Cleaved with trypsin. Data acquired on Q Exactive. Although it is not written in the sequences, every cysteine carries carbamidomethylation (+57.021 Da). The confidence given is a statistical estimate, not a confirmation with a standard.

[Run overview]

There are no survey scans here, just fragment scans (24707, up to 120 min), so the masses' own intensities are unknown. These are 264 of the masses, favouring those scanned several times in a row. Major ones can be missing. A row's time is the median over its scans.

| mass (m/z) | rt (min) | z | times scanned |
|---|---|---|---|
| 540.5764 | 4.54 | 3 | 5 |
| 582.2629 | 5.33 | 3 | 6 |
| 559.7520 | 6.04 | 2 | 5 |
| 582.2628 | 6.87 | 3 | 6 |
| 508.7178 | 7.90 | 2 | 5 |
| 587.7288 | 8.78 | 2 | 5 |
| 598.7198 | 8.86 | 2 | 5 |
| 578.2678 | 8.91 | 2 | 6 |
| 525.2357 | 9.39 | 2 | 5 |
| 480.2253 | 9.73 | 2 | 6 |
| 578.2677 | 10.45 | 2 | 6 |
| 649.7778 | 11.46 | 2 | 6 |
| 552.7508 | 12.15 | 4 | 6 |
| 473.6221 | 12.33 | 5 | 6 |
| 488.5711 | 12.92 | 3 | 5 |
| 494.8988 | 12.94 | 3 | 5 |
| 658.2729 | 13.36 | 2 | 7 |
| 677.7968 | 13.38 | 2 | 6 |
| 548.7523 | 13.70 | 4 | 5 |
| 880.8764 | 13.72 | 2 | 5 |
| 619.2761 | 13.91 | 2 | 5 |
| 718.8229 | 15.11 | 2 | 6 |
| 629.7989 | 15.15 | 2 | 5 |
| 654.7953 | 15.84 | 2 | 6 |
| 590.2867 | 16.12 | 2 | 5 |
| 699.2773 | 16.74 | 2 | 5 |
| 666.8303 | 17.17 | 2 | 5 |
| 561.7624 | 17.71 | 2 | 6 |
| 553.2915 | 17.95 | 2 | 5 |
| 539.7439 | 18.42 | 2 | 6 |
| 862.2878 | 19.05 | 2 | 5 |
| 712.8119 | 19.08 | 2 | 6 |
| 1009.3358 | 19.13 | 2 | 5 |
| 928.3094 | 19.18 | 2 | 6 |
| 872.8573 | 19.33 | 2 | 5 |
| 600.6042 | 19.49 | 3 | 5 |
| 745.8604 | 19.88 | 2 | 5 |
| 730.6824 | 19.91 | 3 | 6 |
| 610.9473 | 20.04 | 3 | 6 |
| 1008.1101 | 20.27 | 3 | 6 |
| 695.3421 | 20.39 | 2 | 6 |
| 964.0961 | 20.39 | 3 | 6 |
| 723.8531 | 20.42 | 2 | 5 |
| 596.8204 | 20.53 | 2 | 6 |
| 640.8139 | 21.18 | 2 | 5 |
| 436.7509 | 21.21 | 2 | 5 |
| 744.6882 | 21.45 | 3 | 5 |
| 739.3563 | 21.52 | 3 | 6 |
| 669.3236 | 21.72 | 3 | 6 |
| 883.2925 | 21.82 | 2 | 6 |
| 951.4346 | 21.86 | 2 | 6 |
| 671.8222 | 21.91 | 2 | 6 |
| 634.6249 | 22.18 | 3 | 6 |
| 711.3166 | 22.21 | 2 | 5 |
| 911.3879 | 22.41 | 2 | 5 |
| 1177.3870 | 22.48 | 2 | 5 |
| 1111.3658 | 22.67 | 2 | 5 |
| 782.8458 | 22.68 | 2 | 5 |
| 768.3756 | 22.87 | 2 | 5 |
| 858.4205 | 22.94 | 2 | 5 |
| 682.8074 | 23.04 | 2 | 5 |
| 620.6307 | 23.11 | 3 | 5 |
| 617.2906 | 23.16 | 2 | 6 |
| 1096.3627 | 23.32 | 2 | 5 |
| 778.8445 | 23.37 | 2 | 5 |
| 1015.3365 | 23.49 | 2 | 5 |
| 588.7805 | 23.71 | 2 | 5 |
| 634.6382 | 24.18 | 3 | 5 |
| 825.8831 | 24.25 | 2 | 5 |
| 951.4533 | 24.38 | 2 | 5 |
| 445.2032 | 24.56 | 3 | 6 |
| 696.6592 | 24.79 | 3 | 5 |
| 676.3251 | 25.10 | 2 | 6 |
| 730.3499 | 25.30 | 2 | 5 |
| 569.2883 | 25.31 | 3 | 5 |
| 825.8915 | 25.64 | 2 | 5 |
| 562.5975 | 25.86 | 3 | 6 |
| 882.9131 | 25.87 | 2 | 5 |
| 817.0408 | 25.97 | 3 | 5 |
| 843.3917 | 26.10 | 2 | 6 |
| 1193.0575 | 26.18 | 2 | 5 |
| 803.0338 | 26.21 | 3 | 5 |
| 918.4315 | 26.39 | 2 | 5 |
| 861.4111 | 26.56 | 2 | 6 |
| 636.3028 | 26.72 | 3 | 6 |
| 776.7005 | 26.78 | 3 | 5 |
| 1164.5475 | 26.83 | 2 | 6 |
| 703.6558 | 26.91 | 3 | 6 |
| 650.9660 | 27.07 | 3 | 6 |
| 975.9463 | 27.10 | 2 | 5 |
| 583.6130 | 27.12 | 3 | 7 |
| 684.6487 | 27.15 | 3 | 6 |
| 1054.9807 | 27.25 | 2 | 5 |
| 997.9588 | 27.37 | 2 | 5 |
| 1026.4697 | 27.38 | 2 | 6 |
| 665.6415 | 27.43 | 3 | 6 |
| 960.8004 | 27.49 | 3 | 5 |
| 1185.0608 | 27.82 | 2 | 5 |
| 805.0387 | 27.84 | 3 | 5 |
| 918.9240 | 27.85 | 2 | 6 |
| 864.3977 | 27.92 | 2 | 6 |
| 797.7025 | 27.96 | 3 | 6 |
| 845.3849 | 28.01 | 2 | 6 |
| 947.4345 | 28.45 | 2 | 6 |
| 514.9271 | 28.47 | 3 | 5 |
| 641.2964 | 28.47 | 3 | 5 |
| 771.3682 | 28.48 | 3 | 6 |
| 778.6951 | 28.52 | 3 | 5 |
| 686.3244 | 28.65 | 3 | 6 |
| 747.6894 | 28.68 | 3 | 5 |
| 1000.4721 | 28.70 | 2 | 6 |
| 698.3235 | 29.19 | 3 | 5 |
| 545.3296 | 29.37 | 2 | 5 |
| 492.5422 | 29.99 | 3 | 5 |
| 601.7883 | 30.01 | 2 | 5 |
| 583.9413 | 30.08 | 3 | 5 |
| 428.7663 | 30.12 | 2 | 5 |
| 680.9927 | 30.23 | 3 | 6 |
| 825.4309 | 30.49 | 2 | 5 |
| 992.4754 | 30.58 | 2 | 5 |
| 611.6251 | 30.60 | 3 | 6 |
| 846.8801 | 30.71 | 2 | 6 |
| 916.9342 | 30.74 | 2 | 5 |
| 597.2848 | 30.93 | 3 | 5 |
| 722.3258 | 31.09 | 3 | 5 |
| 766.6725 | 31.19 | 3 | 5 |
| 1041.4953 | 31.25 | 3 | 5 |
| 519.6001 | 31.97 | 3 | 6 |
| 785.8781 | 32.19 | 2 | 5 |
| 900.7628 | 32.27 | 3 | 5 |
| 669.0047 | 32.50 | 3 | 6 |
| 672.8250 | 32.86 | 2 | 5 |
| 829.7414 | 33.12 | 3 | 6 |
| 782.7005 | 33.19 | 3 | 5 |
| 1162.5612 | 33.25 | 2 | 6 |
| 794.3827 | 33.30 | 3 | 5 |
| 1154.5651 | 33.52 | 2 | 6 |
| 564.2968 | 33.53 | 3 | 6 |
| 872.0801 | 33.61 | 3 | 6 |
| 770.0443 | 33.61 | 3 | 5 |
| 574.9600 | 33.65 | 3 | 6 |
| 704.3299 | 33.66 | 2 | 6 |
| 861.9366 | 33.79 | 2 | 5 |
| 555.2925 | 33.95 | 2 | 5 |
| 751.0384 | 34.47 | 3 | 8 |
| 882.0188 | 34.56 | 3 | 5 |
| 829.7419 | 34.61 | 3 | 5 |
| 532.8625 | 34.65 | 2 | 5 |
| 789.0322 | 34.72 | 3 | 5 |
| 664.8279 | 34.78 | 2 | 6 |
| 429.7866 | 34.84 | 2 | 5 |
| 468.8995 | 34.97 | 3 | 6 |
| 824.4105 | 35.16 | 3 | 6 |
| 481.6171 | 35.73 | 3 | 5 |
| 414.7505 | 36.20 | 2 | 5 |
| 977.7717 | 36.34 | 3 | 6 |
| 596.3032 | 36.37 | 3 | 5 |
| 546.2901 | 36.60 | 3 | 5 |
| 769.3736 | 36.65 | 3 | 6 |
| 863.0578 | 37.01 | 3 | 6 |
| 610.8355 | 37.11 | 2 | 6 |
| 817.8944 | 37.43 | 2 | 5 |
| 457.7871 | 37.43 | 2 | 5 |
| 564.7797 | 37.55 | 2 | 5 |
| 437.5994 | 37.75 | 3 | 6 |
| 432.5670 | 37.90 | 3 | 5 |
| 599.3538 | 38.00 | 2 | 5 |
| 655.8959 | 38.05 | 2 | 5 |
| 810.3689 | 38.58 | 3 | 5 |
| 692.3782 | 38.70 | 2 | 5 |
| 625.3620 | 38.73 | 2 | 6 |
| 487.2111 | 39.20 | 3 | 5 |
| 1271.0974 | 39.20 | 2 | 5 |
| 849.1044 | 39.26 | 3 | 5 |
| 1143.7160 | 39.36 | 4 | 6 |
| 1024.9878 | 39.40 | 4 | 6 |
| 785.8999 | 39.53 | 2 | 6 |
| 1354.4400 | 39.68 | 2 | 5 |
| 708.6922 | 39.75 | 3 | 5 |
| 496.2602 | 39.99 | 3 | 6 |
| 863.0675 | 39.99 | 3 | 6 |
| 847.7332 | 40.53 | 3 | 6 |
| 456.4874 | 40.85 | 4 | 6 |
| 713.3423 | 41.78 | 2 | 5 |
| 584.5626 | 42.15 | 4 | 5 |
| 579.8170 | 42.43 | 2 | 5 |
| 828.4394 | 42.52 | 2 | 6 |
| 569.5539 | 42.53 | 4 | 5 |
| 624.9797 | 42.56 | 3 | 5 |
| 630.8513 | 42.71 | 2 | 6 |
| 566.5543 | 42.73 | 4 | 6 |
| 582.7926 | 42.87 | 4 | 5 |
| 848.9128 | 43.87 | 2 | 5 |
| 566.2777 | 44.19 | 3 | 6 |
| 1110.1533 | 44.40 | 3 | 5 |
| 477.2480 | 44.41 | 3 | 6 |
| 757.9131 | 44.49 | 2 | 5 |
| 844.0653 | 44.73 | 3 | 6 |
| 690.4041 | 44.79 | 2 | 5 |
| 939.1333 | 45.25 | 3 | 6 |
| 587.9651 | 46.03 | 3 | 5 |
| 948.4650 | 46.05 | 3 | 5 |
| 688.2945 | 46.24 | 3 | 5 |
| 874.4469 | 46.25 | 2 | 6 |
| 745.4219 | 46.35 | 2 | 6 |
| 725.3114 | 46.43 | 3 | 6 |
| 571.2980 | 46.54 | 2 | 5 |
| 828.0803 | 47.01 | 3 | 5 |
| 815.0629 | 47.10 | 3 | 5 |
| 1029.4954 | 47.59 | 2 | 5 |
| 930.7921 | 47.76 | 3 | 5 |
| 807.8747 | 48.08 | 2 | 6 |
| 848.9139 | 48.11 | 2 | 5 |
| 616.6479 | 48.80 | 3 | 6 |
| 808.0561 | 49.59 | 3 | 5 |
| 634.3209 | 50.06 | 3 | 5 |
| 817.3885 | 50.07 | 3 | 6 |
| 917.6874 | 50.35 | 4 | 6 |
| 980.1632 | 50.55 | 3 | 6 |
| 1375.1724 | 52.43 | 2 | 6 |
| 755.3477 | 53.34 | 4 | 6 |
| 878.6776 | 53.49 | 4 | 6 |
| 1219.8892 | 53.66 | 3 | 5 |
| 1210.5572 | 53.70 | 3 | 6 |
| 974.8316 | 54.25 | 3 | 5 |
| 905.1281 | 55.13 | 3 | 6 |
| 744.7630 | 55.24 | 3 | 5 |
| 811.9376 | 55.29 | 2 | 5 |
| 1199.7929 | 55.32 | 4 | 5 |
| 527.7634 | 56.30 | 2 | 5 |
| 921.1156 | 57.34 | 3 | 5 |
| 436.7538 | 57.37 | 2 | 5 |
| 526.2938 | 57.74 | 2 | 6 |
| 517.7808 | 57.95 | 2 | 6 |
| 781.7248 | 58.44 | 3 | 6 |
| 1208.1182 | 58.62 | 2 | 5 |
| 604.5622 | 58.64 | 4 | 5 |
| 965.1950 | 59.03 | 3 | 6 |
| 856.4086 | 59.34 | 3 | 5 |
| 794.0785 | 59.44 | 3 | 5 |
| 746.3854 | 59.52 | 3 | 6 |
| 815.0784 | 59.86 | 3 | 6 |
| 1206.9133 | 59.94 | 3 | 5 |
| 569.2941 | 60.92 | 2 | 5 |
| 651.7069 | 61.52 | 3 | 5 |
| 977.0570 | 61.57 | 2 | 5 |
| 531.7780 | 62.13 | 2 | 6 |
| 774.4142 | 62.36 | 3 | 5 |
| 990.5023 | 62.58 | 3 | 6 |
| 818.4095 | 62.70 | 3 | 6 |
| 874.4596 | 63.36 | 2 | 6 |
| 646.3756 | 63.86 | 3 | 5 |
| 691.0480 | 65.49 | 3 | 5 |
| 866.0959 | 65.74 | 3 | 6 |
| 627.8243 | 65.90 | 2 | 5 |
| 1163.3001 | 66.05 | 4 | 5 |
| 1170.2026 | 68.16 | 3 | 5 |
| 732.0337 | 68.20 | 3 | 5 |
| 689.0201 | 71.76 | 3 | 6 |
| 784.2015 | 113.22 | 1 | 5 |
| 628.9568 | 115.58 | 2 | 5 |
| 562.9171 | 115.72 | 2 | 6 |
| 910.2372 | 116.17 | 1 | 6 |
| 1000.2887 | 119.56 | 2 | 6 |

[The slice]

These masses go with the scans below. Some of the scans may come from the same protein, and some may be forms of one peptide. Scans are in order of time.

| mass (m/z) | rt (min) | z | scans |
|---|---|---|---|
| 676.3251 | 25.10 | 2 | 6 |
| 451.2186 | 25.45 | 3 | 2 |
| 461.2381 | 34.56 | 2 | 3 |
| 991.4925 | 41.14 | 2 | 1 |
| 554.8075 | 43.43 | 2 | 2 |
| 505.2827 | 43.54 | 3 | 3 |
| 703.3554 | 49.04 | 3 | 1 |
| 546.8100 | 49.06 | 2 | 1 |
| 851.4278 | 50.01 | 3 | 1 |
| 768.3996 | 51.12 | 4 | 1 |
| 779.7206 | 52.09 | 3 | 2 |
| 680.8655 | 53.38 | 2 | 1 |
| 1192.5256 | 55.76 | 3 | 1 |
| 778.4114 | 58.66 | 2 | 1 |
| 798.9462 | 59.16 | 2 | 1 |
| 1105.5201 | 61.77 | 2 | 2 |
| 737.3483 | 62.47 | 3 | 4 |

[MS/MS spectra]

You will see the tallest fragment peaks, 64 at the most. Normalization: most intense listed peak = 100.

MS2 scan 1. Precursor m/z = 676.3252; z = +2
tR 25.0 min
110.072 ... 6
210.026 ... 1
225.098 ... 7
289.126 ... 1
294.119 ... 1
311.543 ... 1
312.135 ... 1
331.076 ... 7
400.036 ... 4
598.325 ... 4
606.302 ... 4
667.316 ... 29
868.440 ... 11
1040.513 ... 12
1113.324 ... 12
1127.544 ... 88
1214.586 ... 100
Top candidate: HSSTAYVVMSNR [90%]
Fragment annotation: 110.07: imm H, 225.10: b2, 294.12: b3-H2O, 312.14: b3, 606.30: y5, 667.32: parent-H2O^2, 868.44: y7, 1040.51: y9, 1127.54: y10, 1214.59: y11

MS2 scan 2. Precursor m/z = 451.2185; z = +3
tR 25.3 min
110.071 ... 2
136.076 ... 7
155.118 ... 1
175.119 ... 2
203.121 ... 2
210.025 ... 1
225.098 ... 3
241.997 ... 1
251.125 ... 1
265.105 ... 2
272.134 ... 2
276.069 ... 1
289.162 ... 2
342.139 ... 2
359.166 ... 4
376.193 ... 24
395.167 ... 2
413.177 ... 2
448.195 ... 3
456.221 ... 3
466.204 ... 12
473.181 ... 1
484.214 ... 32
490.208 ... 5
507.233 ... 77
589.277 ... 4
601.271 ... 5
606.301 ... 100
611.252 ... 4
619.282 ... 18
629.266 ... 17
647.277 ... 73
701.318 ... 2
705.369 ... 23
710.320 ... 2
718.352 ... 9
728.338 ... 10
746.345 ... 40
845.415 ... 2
Top candidate: HSSTAYVVMSNR [99%]
Fragment annotation: 110.07: imm H, 136.08: imm Y, 175.12: y1, 225.10: b2, 272.13: y2-NH3, 289.16: y2, 359.17: y3-NH3, 376.19: y3, 395.17: b4-H2O, 413.18: b4, 456.22: a5, 466.20: b5-H2O, 484.21: b5, 490.21: y4-NH3, 507.23: y4, 606.30: y5, 619.28: a6, 629.27: b6-H2O, 647.28: b6, 705.37: y6, 718.35: a7, 728.34: b7-H2O, 746.35: b7, 845.42: b8

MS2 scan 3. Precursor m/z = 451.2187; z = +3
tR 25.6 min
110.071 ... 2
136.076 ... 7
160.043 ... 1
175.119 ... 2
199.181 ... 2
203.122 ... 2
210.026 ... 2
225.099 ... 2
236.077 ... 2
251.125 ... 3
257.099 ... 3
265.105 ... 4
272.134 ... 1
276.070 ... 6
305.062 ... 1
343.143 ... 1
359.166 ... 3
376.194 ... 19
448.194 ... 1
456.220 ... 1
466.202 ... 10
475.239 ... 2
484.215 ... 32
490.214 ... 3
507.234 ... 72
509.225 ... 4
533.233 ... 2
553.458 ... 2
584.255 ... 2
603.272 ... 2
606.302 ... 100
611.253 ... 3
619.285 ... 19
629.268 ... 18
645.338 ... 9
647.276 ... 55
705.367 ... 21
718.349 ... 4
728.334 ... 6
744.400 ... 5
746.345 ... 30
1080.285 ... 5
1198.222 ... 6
The same precursor as scan 2 and at about the same time. The peaks in common include that scan's b5, b6, b7, y1, y3, y4, y5 and y6.
Top candidate: HSSTAYVVMSNR [99%]
Fragment annotation: 110.07: imm H, 136.08: imm Y, 175.12: y1, 225.10: b2, 272.13: y2-NH3, 359.17: y3-NH3, 376.19: y3, 456.22: a5, 466.20: b5-H2O, 484.22: b5, 490.21: y4-NH3, 507.23: y4, 606.30: y5, 619.29: a6, 629.27: b6-H2O, 647.28: b6, 705.37: y6, 718.35: a7, 728.33: b7-H2O, 746.35: b7

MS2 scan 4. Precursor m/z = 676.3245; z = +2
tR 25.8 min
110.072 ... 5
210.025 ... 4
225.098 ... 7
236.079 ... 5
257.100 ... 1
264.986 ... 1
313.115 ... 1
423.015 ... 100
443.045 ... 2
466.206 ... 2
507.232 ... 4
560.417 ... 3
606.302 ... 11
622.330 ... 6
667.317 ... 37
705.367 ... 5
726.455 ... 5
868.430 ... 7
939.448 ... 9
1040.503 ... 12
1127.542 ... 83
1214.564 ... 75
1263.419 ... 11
Same neutral mass as scan 3, at another charge and at about the same time. The peaks in common include scan 3's b2, y4, y5 and y6.
Top candidate: HSSTAYVVMSNR [99%]
Fragment annotation: 110.07: imm H, 225.10: b2, 466.21: b5-H2O, 507.23: y4, 606.30: y5, 667.32: parent-H2O^2, 705.37: y6, 868.43: y7, 939.45: y8, 1040.50: y9, 1127.54: y10, 1214.56: y11

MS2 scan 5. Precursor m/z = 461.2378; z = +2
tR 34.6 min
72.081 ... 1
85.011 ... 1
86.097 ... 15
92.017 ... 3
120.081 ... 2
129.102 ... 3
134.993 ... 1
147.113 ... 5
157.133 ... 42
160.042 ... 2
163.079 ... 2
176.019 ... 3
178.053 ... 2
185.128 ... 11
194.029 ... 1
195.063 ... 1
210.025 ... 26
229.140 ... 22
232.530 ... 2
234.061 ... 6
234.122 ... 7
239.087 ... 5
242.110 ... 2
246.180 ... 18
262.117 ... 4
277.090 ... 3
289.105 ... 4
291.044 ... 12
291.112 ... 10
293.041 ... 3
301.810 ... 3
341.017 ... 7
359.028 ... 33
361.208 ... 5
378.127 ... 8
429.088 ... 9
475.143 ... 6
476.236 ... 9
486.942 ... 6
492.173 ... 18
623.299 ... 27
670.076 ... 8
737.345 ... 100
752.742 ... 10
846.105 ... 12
Top candidate: ALNFDDVK [98%]
Fragment annotation: 72.08: imm V, 86.10: imm L/I, 120.08: imm F, 129.10: y1-H2O, 147.11: y1, 157.13: a2, 185.13: b2, 234.12: internal NF-CO, 246.18: y2, 262.12: internal NF, 361.21: y3, 378.13: internal FDD, 476.24: y4, 492.17: internal NFDD, 623.30: y5, 737.35: y6

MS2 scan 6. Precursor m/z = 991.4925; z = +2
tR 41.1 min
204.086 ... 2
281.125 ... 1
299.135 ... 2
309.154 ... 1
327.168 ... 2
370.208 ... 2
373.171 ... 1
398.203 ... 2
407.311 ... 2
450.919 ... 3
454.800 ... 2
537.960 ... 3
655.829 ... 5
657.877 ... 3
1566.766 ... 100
Top candidate: GLGMGSLGYKAQTDSMPLR [55%]; alternatively anything else [45%]
Fragment annotation: 1566.77: y14

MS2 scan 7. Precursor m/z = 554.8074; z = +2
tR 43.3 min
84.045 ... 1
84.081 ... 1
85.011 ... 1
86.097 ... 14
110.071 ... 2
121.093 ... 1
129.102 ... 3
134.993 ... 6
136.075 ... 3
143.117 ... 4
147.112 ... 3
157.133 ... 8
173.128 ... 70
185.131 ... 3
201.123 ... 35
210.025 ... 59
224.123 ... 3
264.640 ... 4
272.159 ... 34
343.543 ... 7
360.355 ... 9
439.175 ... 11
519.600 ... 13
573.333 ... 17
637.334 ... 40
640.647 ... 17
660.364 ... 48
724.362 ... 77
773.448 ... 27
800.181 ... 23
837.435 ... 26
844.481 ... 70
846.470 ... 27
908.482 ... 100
Top candidate: SLAISPM[+15.9949]VFK [98%]
Fragment annotation: 84.08: imm K-NH3, 86.10: imm L/I, 129.10: y1-H2O, 147.11: y1, 173.13: a2, 201.12: b2, 272.16: b3, 573.33: y5-CH4SO, 637.33: y5, 660.36: y6-CH4SO, 724.36: y6, 773.45: y7-CH4SO, 908.48: y8

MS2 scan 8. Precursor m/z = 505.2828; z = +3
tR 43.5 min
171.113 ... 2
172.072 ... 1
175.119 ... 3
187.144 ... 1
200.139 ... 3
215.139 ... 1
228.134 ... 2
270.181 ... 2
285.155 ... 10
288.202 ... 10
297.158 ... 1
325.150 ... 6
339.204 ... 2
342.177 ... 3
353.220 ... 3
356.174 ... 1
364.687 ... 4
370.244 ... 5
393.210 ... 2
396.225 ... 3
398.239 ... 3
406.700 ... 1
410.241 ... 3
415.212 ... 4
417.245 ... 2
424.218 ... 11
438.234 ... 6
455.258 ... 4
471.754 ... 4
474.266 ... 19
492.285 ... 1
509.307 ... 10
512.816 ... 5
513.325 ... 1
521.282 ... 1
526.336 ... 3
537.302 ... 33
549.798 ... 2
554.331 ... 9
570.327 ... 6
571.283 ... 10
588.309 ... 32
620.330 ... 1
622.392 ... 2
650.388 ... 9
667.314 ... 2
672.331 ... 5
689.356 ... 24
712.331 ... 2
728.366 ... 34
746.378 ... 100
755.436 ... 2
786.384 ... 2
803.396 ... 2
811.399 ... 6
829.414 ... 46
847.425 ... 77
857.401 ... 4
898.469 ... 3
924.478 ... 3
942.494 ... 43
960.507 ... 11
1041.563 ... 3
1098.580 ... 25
Top candidate: LGNIGVLTGTNGEIR [90%]
Fragment annotation: 171.11: b2, 172.07: internal GN, 175.12: y1, 187.14: internal LT-CO, 200.14: internal NI-CO, 215.14: internal LT, 228.13: internal NI, 270.18: internal IGV, 285.16: b3, 288.20: y2, 342.18: internal GNIG, 364.69: y7-H2O^2, 370.24: a4, 398.24: b4, 415.21: y8-H2O^2, 417.25: y3, 424.22: y8^2, 438.23: b5-NH3, 455.26: b5, 471.75: y9-H2O^2, 474.27: y4, 521.28: y10-H2O^2, 526.34: a6, 537.30: b6-NH3, 549.80: y11-H2O^2, 554.33: b6, 571.28: y5-NH3, 588.31: y5, 650.39: b7-NH3, 672.33: y6-NH3, 689.36: y6, 728.37: y7-H2O, 746.38: y7, 829.41: y8-H2O, 847.43: y8, 942.49: y9-H2O, 960.51: y9, 1041.56: y10-H2O, 1098.58: y11-H2O

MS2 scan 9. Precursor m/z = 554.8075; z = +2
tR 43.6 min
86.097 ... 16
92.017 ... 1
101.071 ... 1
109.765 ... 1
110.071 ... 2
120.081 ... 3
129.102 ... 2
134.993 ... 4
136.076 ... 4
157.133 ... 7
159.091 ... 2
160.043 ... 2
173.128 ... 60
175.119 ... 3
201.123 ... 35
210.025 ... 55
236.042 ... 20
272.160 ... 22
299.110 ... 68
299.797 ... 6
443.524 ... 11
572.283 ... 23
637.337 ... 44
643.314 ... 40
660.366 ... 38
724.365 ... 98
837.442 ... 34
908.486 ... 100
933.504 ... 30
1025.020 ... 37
Same precursor as scan 7 and at about the same time. Shared peaks include scan 7's b2, b3, y5, y6 and y8.
Top candidate: SLAISPM[+15.9949]VFK [90%]
Fragment annotation: 86.10: imm L/I, 120.08: imm F, 129.10: y1-H2O, 173.13: a2, 201.12: b2, 272.16: b3, 637.34: y5, 660.37: y6-CH4SO, 724.37: y6, 837.44: y7, 908.49: y8

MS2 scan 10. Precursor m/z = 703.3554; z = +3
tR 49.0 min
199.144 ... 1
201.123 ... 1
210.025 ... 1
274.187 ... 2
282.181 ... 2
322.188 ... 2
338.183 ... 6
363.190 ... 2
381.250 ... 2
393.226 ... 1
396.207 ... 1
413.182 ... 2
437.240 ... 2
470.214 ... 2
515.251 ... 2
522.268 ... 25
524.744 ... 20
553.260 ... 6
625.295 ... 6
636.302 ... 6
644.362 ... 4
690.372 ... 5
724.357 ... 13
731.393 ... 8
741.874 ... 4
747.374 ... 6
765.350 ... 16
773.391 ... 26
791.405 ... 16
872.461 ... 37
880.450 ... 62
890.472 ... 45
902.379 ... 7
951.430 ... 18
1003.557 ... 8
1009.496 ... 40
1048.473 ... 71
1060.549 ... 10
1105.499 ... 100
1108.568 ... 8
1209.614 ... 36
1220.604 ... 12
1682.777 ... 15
Top candidate: AIHAEPATVIGPWELCTDK [99%]
Fragment annotation: 201.12: internal TV, 322.19: b3, 363.19: y3, 393.23: b4, 396.21: b8^2, 413.18: internal PWE, 522.27: b5, 524.74: y8^2, 553.26: y9^2, 636.30: y5, 765.35: y6, 773.39: b8-H2O, 791.41: b8, 872.46: b9-H2O, 890.47: b9, 951.43: y7, 1003.56: b10, 1048.47: y8, 1105.50: y9

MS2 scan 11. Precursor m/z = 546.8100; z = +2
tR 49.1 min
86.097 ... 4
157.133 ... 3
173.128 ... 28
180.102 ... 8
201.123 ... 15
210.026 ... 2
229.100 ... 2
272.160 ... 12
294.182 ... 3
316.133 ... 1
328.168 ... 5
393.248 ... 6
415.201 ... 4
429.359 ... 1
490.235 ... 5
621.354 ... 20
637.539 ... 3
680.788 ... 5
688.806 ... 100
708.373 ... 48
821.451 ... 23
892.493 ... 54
Relative to scan 7, this peptide measures about 15.99 Da lighter. Recurring here: scan 7's b2 and b3. Moved by the same mass: scan 7's y6 to 708.37, y8 to 892.49.
Top candidate: SLAISPMVFK [99%]
Fragment annotation: 86.10: imm L/I, 173.13: a2, 201.12: b2, 229.10: internal PM, 272.16: b3, 294.18: y2, 316.13: internal SPM, 328.17: internal PMV, 393.25: y3, 415.20: internal SPMV, 708.37: y6, 821.45: y7, 892.49: y8

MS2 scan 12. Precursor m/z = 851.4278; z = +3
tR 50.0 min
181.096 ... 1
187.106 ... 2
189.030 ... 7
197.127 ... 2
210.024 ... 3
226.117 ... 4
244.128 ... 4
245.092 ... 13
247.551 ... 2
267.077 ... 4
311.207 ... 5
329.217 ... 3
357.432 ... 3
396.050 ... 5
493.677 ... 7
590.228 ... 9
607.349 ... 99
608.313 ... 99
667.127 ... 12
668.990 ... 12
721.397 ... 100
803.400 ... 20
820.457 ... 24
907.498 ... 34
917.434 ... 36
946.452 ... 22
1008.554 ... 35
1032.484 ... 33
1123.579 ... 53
Top candidate: VGSIPDSPTGGGIYQDTSVLGVNYR [90%]
Fragment annotation: 187.11: internal SV, 226.12: b3-H2O, 244.13: b3, 608.31: y5, 721.40: y6, 820.46: y7, 907.50: y8, 1008.55: y9, 1123.58: y10

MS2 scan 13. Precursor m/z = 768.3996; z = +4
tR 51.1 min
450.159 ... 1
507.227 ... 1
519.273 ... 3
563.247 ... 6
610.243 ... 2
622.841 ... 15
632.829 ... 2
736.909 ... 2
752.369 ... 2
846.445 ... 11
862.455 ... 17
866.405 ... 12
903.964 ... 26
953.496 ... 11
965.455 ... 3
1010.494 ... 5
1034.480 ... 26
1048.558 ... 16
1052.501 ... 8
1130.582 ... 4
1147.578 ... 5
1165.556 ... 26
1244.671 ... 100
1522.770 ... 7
Top candidate: KQPSFYDVSLVDGYNLPVSVTNKPSSTK [90%]
Fragment annotation: 450.16: internal DGYN, 519.27: y5, 610.24: internal PSFYD, 622.84: y12^2, 632.83: b11^2, 846.45: y16^2, 862.46: y8, 866.41: b7, 903.96: y17^2, 953.50: y18^2, 965.46: b8, 1034.48: b9-H2O, 1048.56: y10, 1052.50: b9, 1130.58: y11-NH3, 1147.58: b10-H2O, 1244.67: y12

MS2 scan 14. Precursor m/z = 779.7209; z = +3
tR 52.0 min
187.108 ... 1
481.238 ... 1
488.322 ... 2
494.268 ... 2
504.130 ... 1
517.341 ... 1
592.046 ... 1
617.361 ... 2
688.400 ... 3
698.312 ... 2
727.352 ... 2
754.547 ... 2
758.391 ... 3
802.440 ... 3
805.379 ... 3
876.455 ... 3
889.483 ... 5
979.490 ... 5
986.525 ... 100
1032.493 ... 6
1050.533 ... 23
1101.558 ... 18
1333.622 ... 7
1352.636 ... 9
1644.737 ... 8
Top candidate: SVHPDSLSVGAWDPSNAESLIR [90%]
Fragment annotation: 187.11: b2, 481.24: b10-H2O^2, 488.32: y4, 617.36: y5, 688.40: y6, 802.44: y7, 805.38: b8-H2O, 889.48: y8, 979.49: b10, 986.53: y9, 1032.49: b11-H2O, 1050.53: b11, 1101.56: y10, 1333.62: b13-H2O

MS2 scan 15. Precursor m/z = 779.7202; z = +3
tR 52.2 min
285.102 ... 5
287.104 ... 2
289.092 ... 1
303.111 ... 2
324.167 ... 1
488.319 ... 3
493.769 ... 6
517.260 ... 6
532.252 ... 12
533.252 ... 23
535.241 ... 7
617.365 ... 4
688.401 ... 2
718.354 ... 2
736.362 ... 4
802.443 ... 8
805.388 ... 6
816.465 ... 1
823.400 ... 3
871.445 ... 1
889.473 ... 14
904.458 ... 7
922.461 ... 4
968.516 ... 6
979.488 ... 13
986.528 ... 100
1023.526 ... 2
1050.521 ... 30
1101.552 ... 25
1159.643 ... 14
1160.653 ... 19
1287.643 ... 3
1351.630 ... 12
The same precursor as scan 14 and at about the same time. Shared peaks include that scan's b11, y4, y5, y6, y7, y8, y9 and y10.
Top candidate: SVHPDSLSVGAWDPSNAESLIR [99%]
Fragment annotation: 324.17: b3, 488.32: y4, 493.77: y9^2, 617.37: y5, 688.40: y6, 718.35: b7-H2O, 736.36: b7, 802.44: y7, 805.39: b8-H2O, 823.40: b8, 889.47: y8, 904.46: b9-H2O, 922.46: b9, 968.52: y9-H2O, 979.49: b10, 986.53: y9, 1050.52: b11, 1101.55: y10, 1287.64: y11, 1351.63: b13

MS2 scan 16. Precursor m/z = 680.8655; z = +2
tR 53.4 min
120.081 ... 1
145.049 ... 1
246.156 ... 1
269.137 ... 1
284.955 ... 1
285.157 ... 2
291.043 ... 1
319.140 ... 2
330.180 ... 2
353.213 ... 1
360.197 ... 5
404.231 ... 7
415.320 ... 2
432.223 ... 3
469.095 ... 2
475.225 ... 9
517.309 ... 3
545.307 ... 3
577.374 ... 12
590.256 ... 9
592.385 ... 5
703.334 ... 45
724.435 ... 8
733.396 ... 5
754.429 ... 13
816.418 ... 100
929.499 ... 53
Top candidate: GGIGFILIDDNAR [99%]
Fragment annotation: 120.08: imm F, 246.16: y2, 285.16: b4, 360.20: y3, 404.23: a5, 432.22: b5, 475.23: y4, 517.31: a6, 545.31: b6, 590.26: y5, 703.33: y6, 816.42: y7, 929.50: y8

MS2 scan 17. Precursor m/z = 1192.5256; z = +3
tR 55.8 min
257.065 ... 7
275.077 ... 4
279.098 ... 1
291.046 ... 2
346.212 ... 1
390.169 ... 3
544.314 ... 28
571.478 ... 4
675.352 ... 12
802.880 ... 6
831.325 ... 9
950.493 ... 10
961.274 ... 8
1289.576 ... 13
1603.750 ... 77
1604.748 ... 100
Top candidate: DYIGTGSVYGTPDSGGECGVPYETYFQMPTQAK [60%]; alternatively anything else [40%]
Fragment annotation: 279.10: b2, 346.21: y3, 390.17: internal PYE, 544.31: y5, 675.35: y6, 950.49: y8, 1603.75: y13, 1604.75: y13 13C

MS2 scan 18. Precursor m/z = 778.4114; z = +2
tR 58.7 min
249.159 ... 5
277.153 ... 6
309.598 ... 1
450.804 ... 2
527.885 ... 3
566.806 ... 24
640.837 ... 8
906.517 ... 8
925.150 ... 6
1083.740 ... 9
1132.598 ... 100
Top candidate: IYFPETNVFNALK [90%]
Fragment annotation: 249.16: a2, 277.15: b2, 566.81: y10^2, 906.52: y8, 1132.60: y10

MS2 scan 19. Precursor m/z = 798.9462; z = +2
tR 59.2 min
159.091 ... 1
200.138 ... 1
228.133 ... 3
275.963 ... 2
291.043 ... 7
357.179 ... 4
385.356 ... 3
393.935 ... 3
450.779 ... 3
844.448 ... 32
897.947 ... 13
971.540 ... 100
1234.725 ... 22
Top candidate: NLEVGIPSLLEDGIK [60%]; alternatively anything else [40%]
Fragment annotation: 200.14: a2, 228.13: b2, 357.18: b3, 971.54: y9

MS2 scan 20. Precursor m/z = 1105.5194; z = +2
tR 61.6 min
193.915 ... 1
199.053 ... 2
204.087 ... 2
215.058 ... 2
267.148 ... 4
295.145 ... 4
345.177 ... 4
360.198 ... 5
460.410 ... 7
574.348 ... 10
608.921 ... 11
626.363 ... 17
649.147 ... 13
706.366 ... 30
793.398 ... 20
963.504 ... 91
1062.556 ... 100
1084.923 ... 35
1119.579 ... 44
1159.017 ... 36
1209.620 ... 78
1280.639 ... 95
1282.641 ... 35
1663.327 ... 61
Top candidate: FFSQGYEAAFGAIDETIESK [60%]; alternatively anything else [40%]
Fragment annotation: 267.15: a2, 295.15: b2, 345.18: y3-H2O, 706.37: y6, 1209.62: y11, 1280.64: y12

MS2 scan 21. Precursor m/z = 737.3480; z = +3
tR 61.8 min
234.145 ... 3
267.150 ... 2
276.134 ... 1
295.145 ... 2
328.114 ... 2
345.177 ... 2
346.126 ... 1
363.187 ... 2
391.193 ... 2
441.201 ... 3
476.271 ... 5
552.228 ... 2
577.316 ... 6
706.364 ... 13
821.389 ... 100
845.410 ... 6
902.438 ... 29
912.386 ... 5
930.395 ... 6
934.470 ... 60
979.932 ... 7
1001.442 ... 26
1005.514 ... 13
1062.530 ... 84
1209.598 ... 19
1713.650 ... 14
Top candidate: FFSQGYEAAFGAIDETIESK [99%]
Fragment annotation: 234.15: y2, 267.15: a2, 276.13: internal AFG, 295.15: b2, 328.11: internal DET-H2O, 345.18: y3-H2O, 346.13: internal DET, 363.19: y3, 476.27: y4, 577.32: y5, 706.36: y6, 821.39: y7, 912.39: b8-H2O, 930.40: b8, 934.47: y8, 1001.44: b9, 1005.51: y9, 1062.53: y10, 1209.60: y11

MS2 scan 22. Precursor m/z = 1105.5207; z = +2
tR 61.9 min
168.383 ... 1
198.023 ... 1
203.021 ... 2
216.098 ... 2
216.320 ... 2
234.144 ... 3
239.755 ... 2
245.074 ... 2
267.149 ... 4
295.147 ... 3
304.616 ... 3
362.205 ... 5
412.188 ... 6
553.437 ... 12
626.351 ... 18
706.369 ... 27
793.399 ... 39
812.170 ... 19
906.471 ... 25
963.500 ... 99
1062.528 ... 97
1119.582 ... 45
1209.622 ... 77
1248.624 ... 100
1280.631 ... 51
Same neutral mass as scan 21, in a different charge state and at about the same time. Shared peaks include scan 21's b2, y2, y6, y10 and y11.
Top candidate: FFSQGYEAAFGAIDETIESK [90%]
Fragment annotation: 216.10: internal SQ, 234.14: y2, 267.15: a2, 295.15: b2, 706.37: y6, 1062.53: y10, 1209.62: y11, 1280.63: y12

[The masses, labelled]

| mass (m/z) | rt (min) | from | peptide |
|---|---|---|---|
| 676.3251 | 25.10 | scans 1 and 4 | HSSTAYVVMSNR |
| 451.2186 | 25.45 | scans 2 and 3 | HSSTAYVVMSNR |
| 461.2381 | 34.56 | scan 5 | ALNFDDVK |
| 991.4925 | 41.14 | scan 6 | GLGMGSLGYKAQTDSMPLR (uncertain) |
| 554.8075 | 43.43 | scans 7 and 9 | SLAISPM[+15.9949]VFK |
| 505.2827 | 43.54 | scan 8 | LGNIGVLTGTNGEIR |
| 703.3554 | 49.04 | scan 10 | AIHAEPATVIGPWELCTDK |
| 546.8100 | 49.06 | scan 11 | SLAISPMVFK |
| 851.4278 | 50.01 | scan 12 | VGSIPDSPTGGGIYQDTSVLGVNYR |
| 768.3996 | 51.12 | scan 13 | KQPSFYDVSLVDGYNLPVSVTNKPSSTK |
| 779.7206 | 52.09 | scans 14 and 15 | SVHPDSLSVGAWDPSNAESLIR |
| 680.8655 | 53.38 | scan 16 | GGIGFILIDDNAR |
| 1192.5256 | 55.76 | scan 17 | DYIGTGSVYGTPDSGGECGVPYETYFQMPTQAK (uncertain) |
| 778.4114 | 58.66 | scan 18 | IYFPETNVFNALK |
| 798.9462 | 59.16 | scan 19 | NLEVGIPSLLEDGIK (uncertain) |
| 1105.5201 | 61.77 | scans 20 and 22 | FFSQGYEAAFGAIDETIESK |
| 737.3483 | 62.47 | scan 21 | FFSQGYEAAFGAIDETIESK |